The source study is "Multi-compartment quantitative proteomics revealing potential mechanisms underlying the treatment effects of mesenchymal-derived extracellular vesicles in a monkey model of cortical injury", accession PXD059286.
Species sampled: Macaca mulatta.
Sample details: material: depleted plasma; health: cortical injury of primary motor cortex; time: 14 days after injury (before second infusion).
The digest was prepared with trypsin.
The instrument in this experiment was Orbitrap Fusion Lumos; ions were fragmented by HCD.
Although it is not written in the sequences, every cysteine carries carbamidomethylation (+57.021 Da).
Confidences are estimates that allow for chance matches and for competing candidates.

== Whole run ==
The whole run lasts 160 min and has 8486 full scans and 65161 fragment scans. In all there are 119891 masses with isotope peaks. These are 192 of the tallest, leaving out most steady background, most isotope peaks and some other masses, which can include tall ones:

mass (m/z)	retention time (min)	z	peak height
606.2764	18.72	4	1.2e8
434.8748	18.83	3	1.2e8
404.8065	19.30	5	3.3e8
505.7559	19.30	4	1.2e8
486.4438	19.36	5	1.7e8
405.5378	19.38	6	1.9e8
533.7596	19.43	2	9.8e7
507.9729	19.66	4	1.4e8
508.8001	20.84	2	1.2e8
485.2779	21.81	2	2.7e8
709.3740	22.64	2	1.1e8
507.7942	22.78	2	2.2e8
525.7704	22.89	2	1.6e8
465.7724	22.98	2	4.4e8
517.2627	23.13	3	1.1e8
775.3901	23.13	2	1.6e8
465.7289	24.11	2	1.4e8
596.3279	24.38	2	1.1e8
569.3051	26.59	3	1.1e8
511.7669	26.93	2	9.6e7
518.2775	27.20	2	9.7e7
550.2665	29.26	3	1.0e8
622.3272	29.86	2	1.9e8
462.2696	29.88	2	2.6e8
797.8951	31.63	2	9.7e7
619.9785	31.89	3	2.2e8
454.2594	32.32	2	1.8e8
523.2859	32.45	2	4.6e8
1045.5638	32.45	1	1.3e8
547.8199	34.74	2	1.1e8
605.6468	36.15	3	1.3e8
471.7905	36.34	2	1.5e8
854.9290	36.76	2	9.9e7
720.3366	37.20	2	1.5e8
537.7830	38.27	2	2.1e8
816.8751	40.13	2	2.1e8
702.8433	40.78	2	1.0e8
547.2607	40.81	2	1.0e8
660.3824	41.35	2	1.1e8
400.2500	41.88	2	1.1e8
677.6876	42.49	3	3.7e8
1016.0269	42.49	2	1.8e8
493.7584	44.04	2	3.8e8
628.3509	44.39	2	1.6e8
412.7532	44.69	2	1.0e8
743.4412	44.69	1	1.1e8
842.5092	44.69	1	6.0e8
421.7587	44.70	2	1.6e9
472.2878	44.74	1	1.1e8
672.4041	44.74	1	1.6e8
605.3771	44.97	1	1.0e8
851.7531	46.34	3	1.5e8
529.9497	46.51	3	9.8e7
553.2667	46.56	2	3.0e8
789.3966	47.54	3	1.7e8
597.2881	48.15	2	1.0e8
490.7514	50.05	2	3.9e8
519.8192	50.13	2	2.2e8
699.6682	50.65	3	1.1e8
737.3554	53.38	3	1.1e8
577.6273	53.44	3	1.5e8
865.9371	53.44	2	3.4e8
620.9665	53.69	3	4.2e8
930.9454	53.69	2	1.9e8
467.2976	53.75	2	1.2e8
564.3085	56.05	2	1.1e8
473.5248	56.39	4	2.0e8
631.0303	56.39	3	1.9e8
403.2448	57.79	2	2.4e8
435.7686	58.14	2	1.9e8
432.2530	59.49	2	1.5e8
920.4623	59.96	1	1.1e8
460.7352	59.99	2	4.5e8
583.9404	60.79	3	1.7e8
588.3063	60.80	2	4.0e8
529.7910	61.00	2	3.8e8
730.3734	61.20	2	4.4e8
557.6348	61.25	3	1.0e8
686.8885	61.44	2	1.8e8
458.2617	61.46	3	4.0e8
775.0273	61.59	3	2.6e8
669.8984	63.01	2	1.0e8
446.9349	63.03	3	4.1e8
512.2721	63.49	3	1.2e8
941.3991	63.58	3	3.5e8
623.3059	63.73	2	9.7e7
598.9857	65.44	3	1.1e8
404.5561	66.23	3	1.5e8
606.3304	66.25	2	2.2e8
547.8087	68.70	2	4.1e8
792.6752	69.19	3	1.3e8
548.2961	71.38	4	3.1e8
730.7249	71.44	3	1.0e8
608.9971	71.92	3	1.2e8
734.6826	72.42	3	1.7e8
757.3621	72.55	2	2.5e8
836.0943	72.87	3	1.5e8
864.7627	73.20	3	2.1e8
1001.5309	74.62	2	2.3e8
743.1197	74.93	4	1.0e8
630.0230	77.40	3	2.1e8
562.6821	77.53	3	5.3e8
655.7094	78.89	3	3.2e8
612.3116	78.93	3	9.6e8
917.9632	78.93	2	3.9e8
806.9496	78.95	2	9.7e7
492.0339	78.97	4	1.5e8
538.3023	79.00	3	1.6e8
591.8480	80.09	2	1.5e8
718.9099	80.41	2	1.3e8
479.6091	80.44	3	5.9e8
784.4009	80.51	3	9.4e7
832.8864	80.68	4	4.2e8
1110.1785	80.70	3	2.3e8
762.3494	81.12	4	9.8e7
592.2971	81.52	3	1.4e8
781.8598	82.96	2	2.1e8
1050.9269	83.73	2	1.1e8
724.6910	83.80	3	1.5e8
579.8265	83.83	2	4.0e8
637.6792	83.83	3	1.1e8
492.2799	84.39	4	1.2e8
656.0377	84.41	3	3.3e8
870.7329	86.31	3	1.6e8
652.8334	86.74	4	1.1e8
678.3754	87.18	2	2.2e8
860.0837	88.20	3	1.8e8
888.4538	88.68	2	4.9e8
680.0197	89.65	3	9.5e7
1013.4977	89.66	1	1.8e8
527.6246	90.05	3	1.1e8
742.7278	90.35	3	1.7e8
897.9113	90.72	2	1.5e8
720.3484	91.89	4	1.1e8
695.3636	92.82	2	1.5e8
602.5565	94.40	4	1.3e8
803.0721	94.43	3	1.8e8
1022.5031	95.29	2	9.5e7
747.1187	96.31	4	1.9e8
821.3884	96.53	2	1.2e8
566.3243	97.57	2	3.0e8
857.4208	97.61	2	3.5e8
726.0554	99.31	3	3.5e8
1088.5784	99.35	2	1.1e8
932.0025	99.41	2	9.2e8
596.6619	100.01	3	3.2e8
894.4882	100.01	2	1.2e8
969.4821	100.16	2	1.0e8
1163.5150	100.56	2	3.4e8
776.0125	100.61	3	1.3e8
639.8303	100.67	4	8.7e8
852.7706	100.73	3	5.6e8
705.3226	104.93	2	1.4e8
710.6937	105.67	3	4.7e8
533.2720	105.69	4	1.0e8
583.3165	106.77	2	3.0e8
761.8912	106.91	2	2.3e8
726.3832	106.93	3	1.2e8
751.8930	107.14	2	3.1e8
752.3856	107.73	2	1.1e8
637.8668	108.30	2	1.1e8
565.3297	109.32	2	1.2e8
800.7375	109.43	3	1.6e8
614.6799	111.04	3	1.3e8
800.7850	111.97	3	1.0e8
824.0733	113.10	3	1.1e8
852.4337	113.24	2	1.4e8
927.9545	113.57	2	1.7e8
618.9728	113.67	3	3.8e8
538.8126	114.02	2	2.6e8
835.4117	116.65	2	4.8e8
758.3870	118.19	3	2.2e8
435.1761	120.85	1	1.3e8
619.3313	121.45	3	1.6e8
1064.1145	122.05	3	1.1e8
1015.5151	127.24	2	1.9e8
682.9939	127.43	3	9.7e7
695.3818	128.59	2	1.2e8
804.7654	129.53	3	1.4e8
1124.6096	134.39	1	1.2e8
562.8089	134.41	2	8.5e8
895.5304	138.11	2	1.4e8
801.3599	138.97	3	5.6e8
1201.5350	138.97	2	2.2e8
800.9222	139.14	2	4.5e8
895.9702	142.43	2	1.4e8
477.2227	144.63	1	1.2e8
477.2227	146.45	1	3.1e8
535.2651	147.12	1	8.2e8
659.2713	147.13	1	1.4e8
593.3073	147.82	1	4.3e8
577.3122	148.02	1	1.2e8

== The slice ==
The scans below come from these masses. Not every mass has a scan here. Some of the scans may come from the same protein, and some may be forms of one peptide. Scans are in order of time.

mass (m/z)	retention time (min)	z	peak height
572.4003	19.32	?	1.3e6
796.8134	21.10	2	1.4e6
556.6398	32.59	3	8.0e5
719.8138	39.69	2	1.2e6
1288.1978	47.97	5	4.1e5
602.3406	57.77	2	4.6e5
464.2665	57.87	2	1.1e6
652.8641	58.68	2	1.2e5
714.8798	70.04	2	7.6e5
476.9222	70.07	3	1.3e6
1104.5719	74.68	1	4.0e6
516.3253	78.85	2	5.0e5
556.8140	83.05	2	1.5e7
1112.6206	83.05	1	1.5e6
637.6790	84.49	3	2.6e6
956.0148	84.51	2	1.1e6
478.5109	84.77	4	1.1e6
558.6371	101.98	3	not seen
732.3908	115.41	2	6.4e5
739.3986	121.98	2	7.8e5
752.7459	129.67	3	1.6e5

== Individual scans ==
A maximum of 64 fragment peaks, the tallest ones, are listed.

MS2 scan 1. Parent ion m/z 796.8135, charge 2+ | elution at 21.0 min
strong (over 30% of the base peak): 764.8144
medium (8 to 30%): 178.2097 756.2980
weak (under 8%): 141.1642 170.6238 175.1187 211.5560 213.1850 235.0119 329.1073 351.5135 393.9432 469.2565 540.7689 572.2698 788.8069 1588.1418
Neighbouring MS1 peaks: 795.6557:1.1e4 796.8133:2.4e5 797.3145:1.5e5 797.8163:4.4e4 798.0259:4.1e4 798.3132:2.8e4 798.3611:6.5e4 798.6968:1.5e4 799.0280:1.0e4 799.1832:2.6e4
Plausible peptides: no reliable match

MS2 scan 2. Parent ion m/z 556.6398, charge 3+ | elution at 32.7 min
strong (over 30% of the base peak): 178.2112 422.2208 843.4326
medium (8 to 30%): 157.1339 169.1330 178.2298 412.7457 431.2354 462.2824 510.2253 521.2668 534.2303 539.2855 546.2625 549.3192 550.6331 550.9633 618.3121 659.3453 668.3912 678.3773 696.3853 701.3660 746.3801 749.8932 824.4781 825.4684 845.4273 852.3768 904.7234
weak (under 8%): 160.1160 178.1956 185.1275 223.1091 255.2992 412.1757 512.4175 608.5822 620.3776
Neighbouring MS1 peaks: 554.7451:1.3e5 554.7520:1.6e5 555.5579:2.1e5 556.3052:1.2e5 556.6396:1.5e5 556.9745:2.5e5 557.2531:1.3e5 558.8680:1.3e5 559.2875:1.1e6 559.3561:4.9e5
Plausible peptides:
1) KKEQGPRPQQQQSK via the M+1 peak (25%)
2) GRPPPTVTWRKDEK via the M+1 peak (20%)
3) other (55%)
Ions assigned for the first candidate: 412.7457 = b7(2+), 422.2208 = y7(2+), 550.6331 = parent-17(3+), 550.9633 = parent-17(3+) iso1, 618.3121 = y5, 746.3801 = y6, 824.4781 = b7, 843.4326 = y7

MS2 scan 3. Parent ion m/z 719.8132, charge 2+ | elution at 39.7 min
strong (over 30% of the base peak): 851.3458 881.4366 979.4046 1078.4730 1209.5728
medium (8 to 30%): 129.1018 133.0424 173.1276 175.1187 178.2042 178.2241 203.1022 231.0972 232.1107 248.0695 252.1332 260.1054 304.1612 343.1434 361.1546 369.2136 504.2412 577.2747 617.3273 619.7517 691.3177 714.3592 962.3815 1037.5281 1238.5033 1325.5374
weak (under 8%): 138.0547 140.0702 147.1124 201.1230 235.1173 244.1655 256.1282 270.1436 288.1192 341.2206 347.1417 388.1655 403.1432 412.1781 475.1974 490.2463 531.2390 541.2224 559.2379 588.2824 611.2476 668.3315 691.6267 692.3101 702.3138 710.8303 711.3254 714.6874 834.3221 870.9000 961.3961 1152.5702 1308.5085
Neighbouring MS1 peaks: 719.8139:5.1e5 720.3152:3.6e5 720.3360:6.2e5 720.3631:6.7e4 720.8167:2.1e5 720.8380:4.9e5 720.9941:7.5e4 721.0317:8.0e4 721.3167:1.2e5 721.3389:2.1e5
Plausible peptides:
1) LSCVQCNSWER (99%)
Ions assigned: 133.0424 = immonium C(cam), 173.1276 = a2, 175.1187 = y1, 201.1230 = b2, 232.1107 = internal-CV-28, 248.0695 = internal-SC, 260.1054 = internal-CV, 304.1612 = y2, 343.1434 = b3-18, 361.1546 = b3, 388.1655 = internal-CVQ, 475.1974 = internal-SCVQ, 577.2747 = y4, 588.2824 = b5, 611.2476 = y9-17(2+), 619.7517 = y9(2+), 691.3177 = y5, 834.3221 = y6-17, 851.3458 = y6, 961.3961 = y7-18, 962.3815 = y7-17, 979.4046 = y7, 1078.4730 = y8, 1238.5033 = y9, 1308.5085 = y10-17, 1325.5374 = y10

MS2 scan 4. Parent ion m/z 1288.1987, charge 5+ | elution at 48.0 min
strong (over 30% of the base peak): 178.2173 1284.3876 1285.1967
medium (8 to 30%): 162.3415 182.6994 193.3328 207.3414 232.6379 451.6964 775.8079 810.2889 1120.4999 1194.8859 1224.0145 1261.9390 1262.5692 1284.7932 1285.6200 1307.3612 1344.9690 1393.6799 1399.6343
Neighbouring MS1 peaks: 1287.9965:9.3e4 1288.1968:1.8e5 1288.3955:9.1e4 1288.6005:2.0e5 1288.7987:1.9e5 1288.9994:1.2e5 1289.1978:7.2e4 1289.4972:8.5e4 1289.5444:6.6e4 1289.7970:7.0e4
Plausible peptides: none found

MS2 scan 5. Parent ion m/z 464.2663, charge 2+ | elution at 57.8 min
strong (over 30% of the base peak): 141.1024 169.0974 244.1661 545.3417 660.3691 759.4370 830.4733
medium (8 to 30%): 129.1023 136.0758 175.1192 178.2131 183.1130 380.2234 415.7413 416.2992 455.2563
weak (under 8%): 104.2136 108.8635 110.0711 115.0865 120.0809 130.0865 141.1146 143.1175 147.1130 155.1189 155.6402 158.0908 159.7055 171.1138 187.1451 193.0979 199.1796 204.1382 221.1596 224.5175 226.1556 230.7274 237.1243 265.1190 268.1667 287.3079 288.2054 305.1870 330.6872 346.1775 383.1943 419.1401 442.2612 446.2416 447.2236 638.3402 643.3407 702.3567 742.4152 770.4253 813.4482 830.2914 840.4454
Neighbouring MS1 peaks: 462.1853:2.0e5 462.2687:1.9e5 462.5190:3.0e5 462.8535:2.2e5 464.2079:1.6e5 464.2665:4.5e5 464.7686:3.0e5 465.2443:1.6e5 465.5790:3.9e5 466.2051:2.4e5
Plausible peptides:
1) PAVDEKLR (99%)
Ions assigned: 141.1024 = a2, 143.1175 = internal-AV-28, 158.0908 = y1-17, 169.0974 = b2, 171.1138 = internal-AV, 175.1192 = y1, 268.1667 = b3, 288.2054 = y2, 330.6872 = y5(2+), 380.2234 = y6(2+), 383.1943 = b4, 415.7413 = y7(2+), 416.2992 = y3, 545.3417 = y4, 643.3407 = y5-17, 660.3691 = y5, 742.4152 = y6-17, 759.4370 = y6, 813.4482 = y7-17, 830.4733 = y7

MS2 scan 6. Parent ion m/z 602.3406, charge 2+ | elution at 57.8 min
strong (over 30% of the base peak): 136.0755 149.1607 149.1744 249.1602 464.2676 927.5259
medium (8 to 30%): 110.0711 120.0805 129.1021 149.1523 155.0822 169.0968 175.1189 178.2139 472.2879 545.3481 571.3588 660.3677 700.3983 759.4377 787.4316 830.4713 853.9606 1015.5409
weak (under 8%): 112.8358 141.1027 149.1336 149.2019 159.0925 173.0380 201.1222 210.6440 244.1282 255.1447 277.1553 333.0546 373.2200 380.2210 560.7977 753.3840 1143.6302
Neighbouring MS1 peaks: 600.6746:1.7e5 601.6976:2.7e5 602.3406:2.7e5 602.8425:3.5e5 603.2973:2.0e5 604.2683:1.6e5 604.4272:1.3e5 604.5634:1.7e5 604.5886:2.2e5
Relative to scan 5, this peptide measures about 276.15 Da heavier. Recurring here: that scan's y1, y4, y5, y6, y6(2+) and y7.
Plausible peptides:
1) YLPAVDEKLR (99%)
Ions assigned: 136.0755 = immonium Y, 141.1027 = internal-PA-28, 169.0968 = internal-PA, 175.1189 = y1, 249.1602 = a2, 277.1553 = b2, 380.2210 = y6(2+), 464.2676 = y8(2+), 545.3481 = y4, 660.3677 = y5, 759.4377 = y6, 830.4713 = y7, 927.5259 = y8

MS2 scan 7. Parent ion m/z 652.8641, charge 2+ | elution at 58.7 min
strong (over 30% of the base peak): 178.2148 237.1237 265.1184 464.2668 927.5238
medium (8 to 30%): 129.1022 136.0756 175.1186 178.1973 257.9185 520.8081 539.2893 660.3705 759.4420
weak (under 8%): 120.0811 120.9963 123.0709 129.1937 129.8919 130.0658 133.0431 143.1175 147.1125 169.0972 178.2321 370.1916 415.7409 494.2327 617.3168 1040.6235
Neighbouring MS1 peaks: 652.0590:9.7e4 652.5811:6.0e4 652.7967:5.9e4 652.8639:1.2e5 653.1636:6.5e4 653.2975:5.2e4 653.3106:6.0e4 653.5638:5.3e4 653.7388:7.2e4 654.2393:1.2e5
Relative to scan 6, the neutral mass is about 101.05 Da heavier. The peaks in common include scan 6's y1, y5, y6, y8 and y8(2+).
Plausible peptides:
1) TYLPAVDEKLR (99%)
Ions assigned: 136.0756 = immonium Y, 169.0972 = internal-PA, 175.1186 = y1, 237.1237 = a2, 265.1184 = b2, 415.7409 = y7(2+), 464.2668 = y8(2+), 520.8081 = y9(2+), 660.3705 = y5, 759.4420 = y6, 927.5238 = y8, 1040.6235 = y9

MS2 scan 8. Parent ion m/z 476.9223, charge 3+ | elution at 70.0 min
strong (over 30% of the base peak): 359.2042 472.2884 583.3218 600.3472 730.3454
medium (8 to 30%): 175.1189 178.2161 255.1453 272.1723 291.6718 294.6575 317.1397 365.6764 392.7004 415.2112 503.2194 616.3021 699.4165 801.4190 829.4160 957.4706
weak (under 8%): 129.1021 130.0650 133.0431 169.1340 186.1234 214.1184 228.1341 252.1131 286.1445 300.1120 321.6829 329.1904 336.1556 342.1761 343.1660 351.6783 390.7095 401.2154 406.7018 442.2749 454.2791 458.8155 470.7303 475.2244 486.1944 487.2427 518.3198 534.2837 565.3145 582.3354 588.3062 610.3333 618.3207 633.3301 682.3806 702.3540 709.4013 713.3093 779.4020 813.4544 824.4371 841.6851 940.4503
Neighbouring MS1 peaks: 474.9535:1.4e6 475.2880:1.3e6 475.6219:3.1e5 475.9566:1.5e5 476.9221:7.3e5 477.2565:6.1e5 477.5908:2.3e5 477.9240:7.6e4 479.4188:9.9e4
Plausible peptides:
1) CRWLNVQLSPR (99%)
Ions assigned: 133.0431 = a1, 175.1189 = y1, 186.1234 = internal-NV-28, 214.1184 = internal-NV, 228.1341 = y4-17(2+), 252.1131 = b3(2+), 255.1453 = y2-17, 272.1723 = y2, 291.6718 = y5-18(2+), 300.1120 = b2-17, 317.1397 = b2, 342.1761 = y3-17, 359.2042 = y3, 365.6764 = b5(2+), 406.7018 = b6-17(2+), 415.2112 = b6(2+), 454.2791 = y4-18, 470.7303 = b7-17(2+), 472.2884 = y4, 475.2244 = a3, 486.1944 = b3-17, 503.2194 = b3, 582.3354 = y5-18, 583.3218 = y5-17, 588.3062 = a4, 600.3472 = y5, 616.3021 = b4, 699.4165 = y6, 702.3540 = a5, 730.3454 = b5, 801.4190 = a6, 813.4544 = y7, 829.4160 = b6, 940.4503 = b7-17, 957.4706 = b7

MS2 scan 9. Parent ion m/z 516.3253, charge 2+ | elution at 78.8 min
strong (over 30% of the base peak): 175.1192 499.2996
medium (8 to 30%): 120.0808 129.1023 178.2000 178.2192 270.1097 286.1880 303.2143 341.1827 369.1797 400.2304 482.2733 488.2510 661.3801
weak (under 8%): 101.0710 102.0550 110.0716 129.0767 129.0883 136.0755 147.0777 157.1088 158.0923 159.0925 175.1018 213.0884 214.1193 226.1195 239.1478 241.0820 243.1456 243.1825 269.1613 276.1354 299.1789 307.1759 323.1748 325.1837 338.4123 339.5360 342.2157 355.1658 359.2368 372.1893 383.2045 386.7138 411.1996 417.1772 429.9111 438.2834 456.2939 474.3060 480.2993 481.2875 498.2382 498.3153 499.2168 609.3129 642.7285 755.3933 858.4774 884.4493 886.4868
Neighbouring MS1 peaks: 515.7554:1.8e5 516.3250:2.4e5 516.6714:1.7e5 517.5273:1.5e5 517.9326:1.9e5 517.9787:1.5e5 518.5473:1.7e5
Plausible peptides: no peptide assigned

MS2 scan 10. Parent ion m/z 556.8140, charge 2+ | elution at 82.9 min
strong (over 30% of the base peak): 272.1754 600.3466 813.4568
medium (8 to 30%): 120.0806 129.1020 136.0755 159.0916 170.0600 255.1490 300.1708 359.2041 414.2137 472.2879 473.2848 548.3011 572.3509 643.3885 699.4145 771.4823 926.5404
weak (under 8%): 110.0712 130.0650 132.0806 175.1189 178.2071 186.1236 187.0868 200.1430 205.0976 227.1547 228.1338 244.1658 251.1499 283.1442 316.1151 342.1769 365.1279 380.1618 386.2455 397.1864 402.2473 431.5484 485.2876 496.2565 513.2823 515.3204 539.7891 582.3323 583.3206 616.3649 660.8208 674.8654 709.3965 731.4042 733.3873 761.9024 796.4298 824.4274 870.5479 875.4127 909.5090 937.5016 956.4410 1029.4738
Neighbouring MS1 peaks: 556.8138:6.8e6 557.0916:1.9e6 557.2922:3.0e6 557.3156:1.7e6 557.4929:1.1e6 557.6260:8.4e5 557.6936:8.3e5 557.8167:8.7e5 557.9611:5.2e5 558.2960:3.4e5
Compared with scan 8, the neutral mass is about 316.13 Da lighter. The peaks in common include scan 8's y1, y2, y3, y4, y5, y6 and y7. Moved by the same mass: scan 8's b4 to 300.1708 (b2 here), b5 to 414.2137 (b3 here), b6 to 513.2823 (b4 here).
Plausible peptides:
1) WLNVQLSPR (99%)
Ions assigned: 159.0916 = immonium W, 175.1189 = y1, 228.1338 = y4-17(2+), 272.1754 = y2, 300.1708 = b2, 342.1769 = y3-17, 359.2041 = y3, 397.1864 = b3-17, 414.2137 = b3, 472.2879 = y4, 485.2876 = a4, 496.2565 = b4-17, 513.2823 = b4, 548.3011 = parent-17(2+), 582.3323 = y5-18, 583.3206 = y5-17, 600.3466 = y5, 699.4145 = y6, 796.4298 = y7-17, 813.4568 = y7, 824.4274 = b7-17, 909.5090 = y8-17, 926.5404 = y8

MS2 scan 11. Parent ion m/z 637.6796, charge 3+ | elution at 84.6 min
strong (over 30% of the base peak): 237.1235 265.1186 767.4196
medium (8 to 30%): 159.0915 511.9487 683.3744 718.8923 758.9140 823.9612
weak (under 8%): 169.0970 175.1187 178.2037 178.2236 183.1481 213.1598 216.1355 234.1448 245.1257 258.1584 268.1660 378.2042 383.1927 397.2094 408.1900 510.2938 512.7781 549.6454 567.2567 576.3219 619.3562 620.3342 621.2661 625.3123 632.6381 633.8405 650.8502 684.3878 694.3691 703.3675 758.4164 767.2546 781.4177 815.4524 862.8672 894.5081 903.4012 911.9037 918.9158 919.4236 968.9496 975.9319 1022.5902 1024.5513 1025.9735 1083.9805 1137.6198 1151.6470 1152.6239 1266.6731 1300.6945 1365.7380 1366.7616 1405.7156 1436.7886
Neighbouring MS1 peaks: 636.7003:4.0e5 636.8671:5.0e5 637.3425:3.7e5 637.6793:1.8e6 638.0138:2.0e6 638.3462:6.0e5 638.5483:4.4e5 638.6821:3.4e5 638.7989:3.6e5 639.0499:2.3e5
Relative to scan 7, the neutral mass is about 606.30 Da heavier. The peaks in common include that scan's b2. Shifted by that mass, divided by the ion's charge: scan 7's y1 to 781.4177 (y6 here), y5 to 1266.6731 (y10 here), y6 to 1365.7380 (y11 here), y7(2+) to 718.8923 (y12(2+) here), y8(2+) to 767.4196 (y13(2+) here).
Plausible peptides:
1) TYLPAVDEKLRDLYSK (99%)
Ions assigned: 169.0970 = internal-PA, 216.1355 = y2-18, 234.1448 = y2, 237.1235 = a2, 265.1186 = b2, 268.1660 = internal-PAV, 378.2042 = b3, 383.1927 = internal-PAVD, 397.2094 = y3, 510.2938 = y4, 511.9487 = y13(3+), 549.6454 = y14(3+), 576.3219 = y9(2+), 633.8405 = y10(2+), 683.3744 = y11(2+), 718.8923 = y12(2+), 758.4164 = y13-18(2+), 758.9140 = y13-17(2+), 767.4196 = y13(2+), 781.4177 = y6, 815.4524 = y14-17(2+), 823.9612 = y14(2+), 894.5081 = y7, 1151.6470 = y9, 1266.6731 = y10, 1365.7380 = y11, 1436.7886 = y12

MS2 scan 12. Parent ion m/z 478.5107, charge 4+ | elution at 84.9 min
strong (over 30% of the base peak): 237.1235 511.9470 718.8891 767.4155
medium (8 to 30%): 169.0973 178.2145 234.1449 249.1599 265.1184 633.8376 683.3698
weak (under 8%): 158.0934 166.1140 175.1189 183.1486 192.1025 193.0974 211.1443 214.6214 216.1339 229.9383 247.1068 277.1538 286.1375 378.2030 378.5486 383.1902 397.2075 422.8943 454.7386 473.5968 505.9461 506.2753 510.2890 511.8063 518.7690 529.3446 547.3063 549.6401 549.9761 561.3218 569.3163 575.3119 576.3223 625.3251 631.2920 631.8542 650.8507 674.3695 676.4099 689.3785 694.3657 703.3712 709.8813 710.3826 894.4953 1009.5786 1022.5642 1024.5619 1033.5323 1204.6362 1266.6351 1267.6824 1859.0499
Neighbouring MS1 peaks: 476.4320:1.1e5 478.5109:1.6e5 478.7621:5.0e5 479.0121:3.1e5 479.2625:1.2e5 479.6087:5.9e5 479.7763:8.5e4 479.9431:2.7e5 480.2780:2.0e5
The same neutral mass as scan 11, in a different charge state and at about the same time. The peaks in common include that scan's y7, y9(2+), y10(2+), y11(2+), y12(2+), y13(2+), y13(3+) and y14(3+).
Plausible peptides:
1) TYLPAVDEKLRDLYSK (99%)
Ions assigned: 169.0973 = internal-PA, 183.1486 = internal-LP-28, 211.1443 = internal-LP, 216.1339 = y2-18, 234.1449 = y2, 237.1235 = a2, 247.1068 = b2-18, 249.1599 = internal-YL-28, 265.1184 = b2, 277.1538 = internal-YL, 286.1375 = internal-AVD, 378.2030 = b3, 383.1902 = internal-PAVD, 397.2075 = y3, 422.8943 = y10(3+), 510.2890 = y4, 511.8063 = y8(2+), 511.9470 = y13(3+), 549.6401 = y14(3+), 549.9761 = y14(3+) iso1, 576.3223 = y9(2+), 625.3251 = y5, 633.8376 = y10(2+), 674.3695 = y11-18(2+), 683.3698 = y11(2+), 709.8813 = y12-18(2+), 710.3826 = y12-17(2+), 718.8891 = y12(2+), 767.4155 = y13(2+), 894.4953 = y7

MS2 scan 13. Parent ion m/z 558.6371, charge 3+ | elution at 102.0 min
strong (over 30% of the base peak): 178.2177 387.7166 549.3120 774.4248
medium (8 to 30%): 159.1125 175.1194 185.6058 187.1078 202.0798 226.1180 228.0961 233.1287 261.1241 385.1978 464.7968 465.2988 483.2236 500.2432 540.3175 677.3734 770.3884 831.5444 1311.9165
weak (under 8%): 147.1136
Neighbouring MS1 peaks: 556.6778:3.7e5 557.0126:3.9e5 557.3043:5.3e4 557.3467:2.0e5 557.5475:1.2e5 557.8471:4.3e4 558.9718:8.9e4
Plausible peptides:
1) LSNNALSSLPQGVFAR (90%)
Ions assigned: 175.1194 = y1, 226.1180 = internal-PQ, 387.7166 = y7(2+), 483.2236 = b5-17, 500.2432 = b5, 549.3120 = y5, 677.3734 = y6, 774.4248 = y7

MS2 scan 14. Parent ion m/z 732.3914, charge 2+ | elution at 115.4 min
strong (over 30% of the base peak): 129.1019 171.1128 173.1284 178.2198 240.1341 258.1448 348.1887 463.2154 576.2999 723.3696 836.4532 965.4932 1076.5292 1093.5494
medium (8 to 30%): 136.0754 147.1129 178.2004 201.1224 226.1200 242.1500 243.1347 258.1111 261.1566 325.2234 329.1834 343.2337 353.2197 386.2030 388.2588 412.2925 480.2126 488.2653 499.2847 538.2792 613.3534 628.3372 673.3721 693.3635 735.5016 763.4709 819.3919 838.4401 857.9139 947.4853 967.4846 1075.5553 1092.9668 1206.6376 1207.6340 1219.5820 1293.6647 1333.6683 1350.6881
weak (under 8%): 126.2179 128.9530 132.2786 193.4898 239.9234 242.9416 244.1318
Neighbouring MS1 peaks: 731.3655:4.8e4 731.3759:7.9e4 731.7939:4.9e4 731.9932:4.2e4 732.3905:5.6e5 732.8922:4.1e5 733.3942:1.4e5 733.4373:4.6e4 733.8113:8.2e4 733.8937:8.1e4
Plausible peptides:
1) LGSLQELFLDSNK (99%)
Ions assigned: 129.1019 = y1-18, 147.1129 = y1, 171.1128 = b2, 173.1284 = internal-SL-28, 201.1224 = internal-SL, 240.1341 = b3-18, 242.1500 = internal-LQ, 243.1347 = internal-EL, 244.1318 = y2-17, 258.1111 = internal-QE, 258.1448 = b3, 261.1566 = y2, 329.1834 = internal-SLQ, 348.1887 = y3, 353.2197 = b4-18, 386.2030 = internal-GSLQ, 463.2154 = y4, 499.2847 = b5, 538.2792 = y9-18(2+), 576.2999 = y5, 628.3372 = b6, 723.3696 = y6, 836.4532 = y7, 947.4853 = y8-18, 965.4932 = y8, 1075.5553 = y9-18, 1076.5292 = y9-17, 1093.5494 = y9, 1206.6376 = y10, 1207.6340 = y10 iso1, 1293.6647 = y11, 1333.6683 = y12-17, 1350.6881 = y12

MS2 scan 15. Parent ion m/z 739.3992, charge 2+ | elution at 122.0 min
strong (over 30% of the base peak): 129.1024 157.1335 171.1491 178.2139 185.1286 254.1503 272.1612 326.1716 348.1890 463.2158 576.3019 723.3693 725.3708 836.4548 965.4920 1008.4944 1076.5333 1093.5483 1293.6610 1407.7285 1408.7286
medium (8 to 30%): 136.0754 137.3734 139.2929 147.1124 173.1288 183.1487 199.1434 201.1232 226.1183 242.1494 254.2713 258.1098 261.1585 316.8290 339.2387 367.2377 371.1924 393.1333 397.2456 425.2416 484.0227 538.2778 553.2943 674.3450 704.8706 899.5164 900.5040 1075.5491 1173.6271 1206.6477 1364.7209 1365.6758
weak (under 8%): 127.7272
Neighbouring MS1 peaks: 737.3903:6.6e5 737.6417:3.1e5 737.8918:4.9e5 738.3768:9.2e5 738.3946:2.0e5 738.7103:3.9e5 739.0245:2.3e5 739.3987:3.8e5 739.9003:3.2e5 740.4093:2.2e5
Plausible peptides:
1) LASLQELFLDSNK (99%)
Ions assigned: 129.1024 = y1-18, 147.1124 = y1, 157.1335 = a2, 173.1288 = internal-SL-28, 185.1286 = b2, 201.1232 = internal-SL, 242.1494 = internal-LQ, 254.1503 = b3-18, 258.1098 = internal-QE, 261.1585 = y2, 272.1612 = b3, 348.1890 = y3, 367.2377 = b4-18, 371.1924 = internal-LQE, 463.2158 = y4, 538.2778 = y9-18(2+), 576.3019 = y5, 674.3450 = y12-17(2+), 723.3693 = y6, 836.4548 = y7, 965.4920 = y8, 1075.5491 = y9-18, 1076.5333 = y9-17, 1093.5483 = y9, 1206.6477 = y10, 1293.6610 = y11, 1364.7209 = y12

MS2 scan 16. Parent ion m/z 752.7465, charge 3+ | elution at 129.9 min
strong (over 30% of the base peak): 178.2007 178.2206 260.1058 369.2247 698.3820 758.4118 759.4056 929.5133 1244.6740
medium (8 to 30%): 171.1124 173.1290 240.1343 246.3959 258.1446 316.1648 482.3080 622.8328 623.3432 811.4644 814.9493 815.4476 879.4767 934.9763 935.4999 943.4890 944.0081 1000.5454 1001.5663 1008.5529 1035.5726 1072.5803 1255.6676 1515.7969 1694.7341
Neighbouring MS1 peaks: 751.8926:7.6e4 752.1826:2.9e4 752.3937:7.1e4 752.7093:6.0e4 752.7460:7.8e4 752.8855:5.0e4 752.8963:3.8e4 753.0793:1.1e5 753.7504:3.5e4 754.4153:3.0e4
Against scan 14, the neutral mass is about 792.45 Da heavier. The peaks in common include scan 14's b2 and b3. Moved by the same mass: scan 14's y4 to 1255.6676 (y11 here).
Plausible peptides:
1) LGSLQELFLDSNKISELPPR (99%)
Ions assigned: 171.1124 = b2, 240.1343 = b3-18, 258.1446 = b3, 369.2247 = y3, 482.3080 = y4, 698.3820 = y6, 758.4118 = y13(2+), 811.4644 = y7, 814.9493 = y14(2+), 815.4476 = y14(2+) iso1, 879.4767 = y15(2+), 935.4999 = b17-18(2+), 1001.5663 = b9, 1255.6676 = y11

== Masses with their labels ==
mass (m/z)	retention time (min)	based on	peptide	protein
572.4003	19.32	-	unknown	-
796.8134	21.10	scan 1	unknown	-
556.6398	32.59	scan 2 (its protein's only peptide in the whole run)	KKEQGPRPQQQQSK via the M+1 peak (only a guess)	Zinc knuckle domain-containing protein (G7NN41), if the peptide is right (rests on one peptide)
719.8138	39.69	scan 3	LSCVQCNSWER	LYPD8
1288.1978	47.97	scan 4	unknown	-
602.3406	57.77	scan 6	YLPAVDEKLR	APOC2
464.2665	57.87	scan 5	PAVDEKLR	APOC2
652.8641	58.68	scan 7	TYLPAVDEKLR	APOC2
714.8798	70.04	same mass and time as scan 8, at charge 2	CRWLNVQLSPR	CPN2
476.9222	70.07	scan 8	CRWLNVQLSPR	CPN2
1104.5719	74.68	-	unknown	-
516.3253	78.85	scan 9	unknown	-
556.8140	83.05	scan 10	WLNVQLSPR	CPN2
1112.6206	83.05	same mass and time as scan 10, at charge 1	WLNVQLSPR	CPN2
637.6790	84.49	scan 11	TYLPAVDEKLRDLYSK	APOC2
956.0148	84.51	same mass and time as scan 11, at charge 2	TYLPAVDEKLRDLYSK	APOC2
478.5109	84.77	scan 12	TYLPAVDEKLRDLYSK	APOC2
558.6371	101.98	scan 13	LSNNALSSLPQGVFAR	CPN2
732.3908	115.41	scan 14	LGSLQELFLDSNK	CPN2
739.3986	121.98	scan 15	LASLQELFLDSNK	a variant or close relative of CPN2
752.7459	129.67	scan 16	LGSLQELFLDSNKISELPPR	CPN2

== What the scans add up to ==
- Scans 5, 6, 7, 11 and 12: 4 peptides of Apolipoprotein C-II (APOC2, A0A5F8ALU5). These scans cover residues 145-160 of its 184 residues.
- Scans 8, 10, 13, 14, 15 and 16: 6 peptides of Carboxypeptidase N subunit 2 (CPN2, F7B749) or of its close relatives.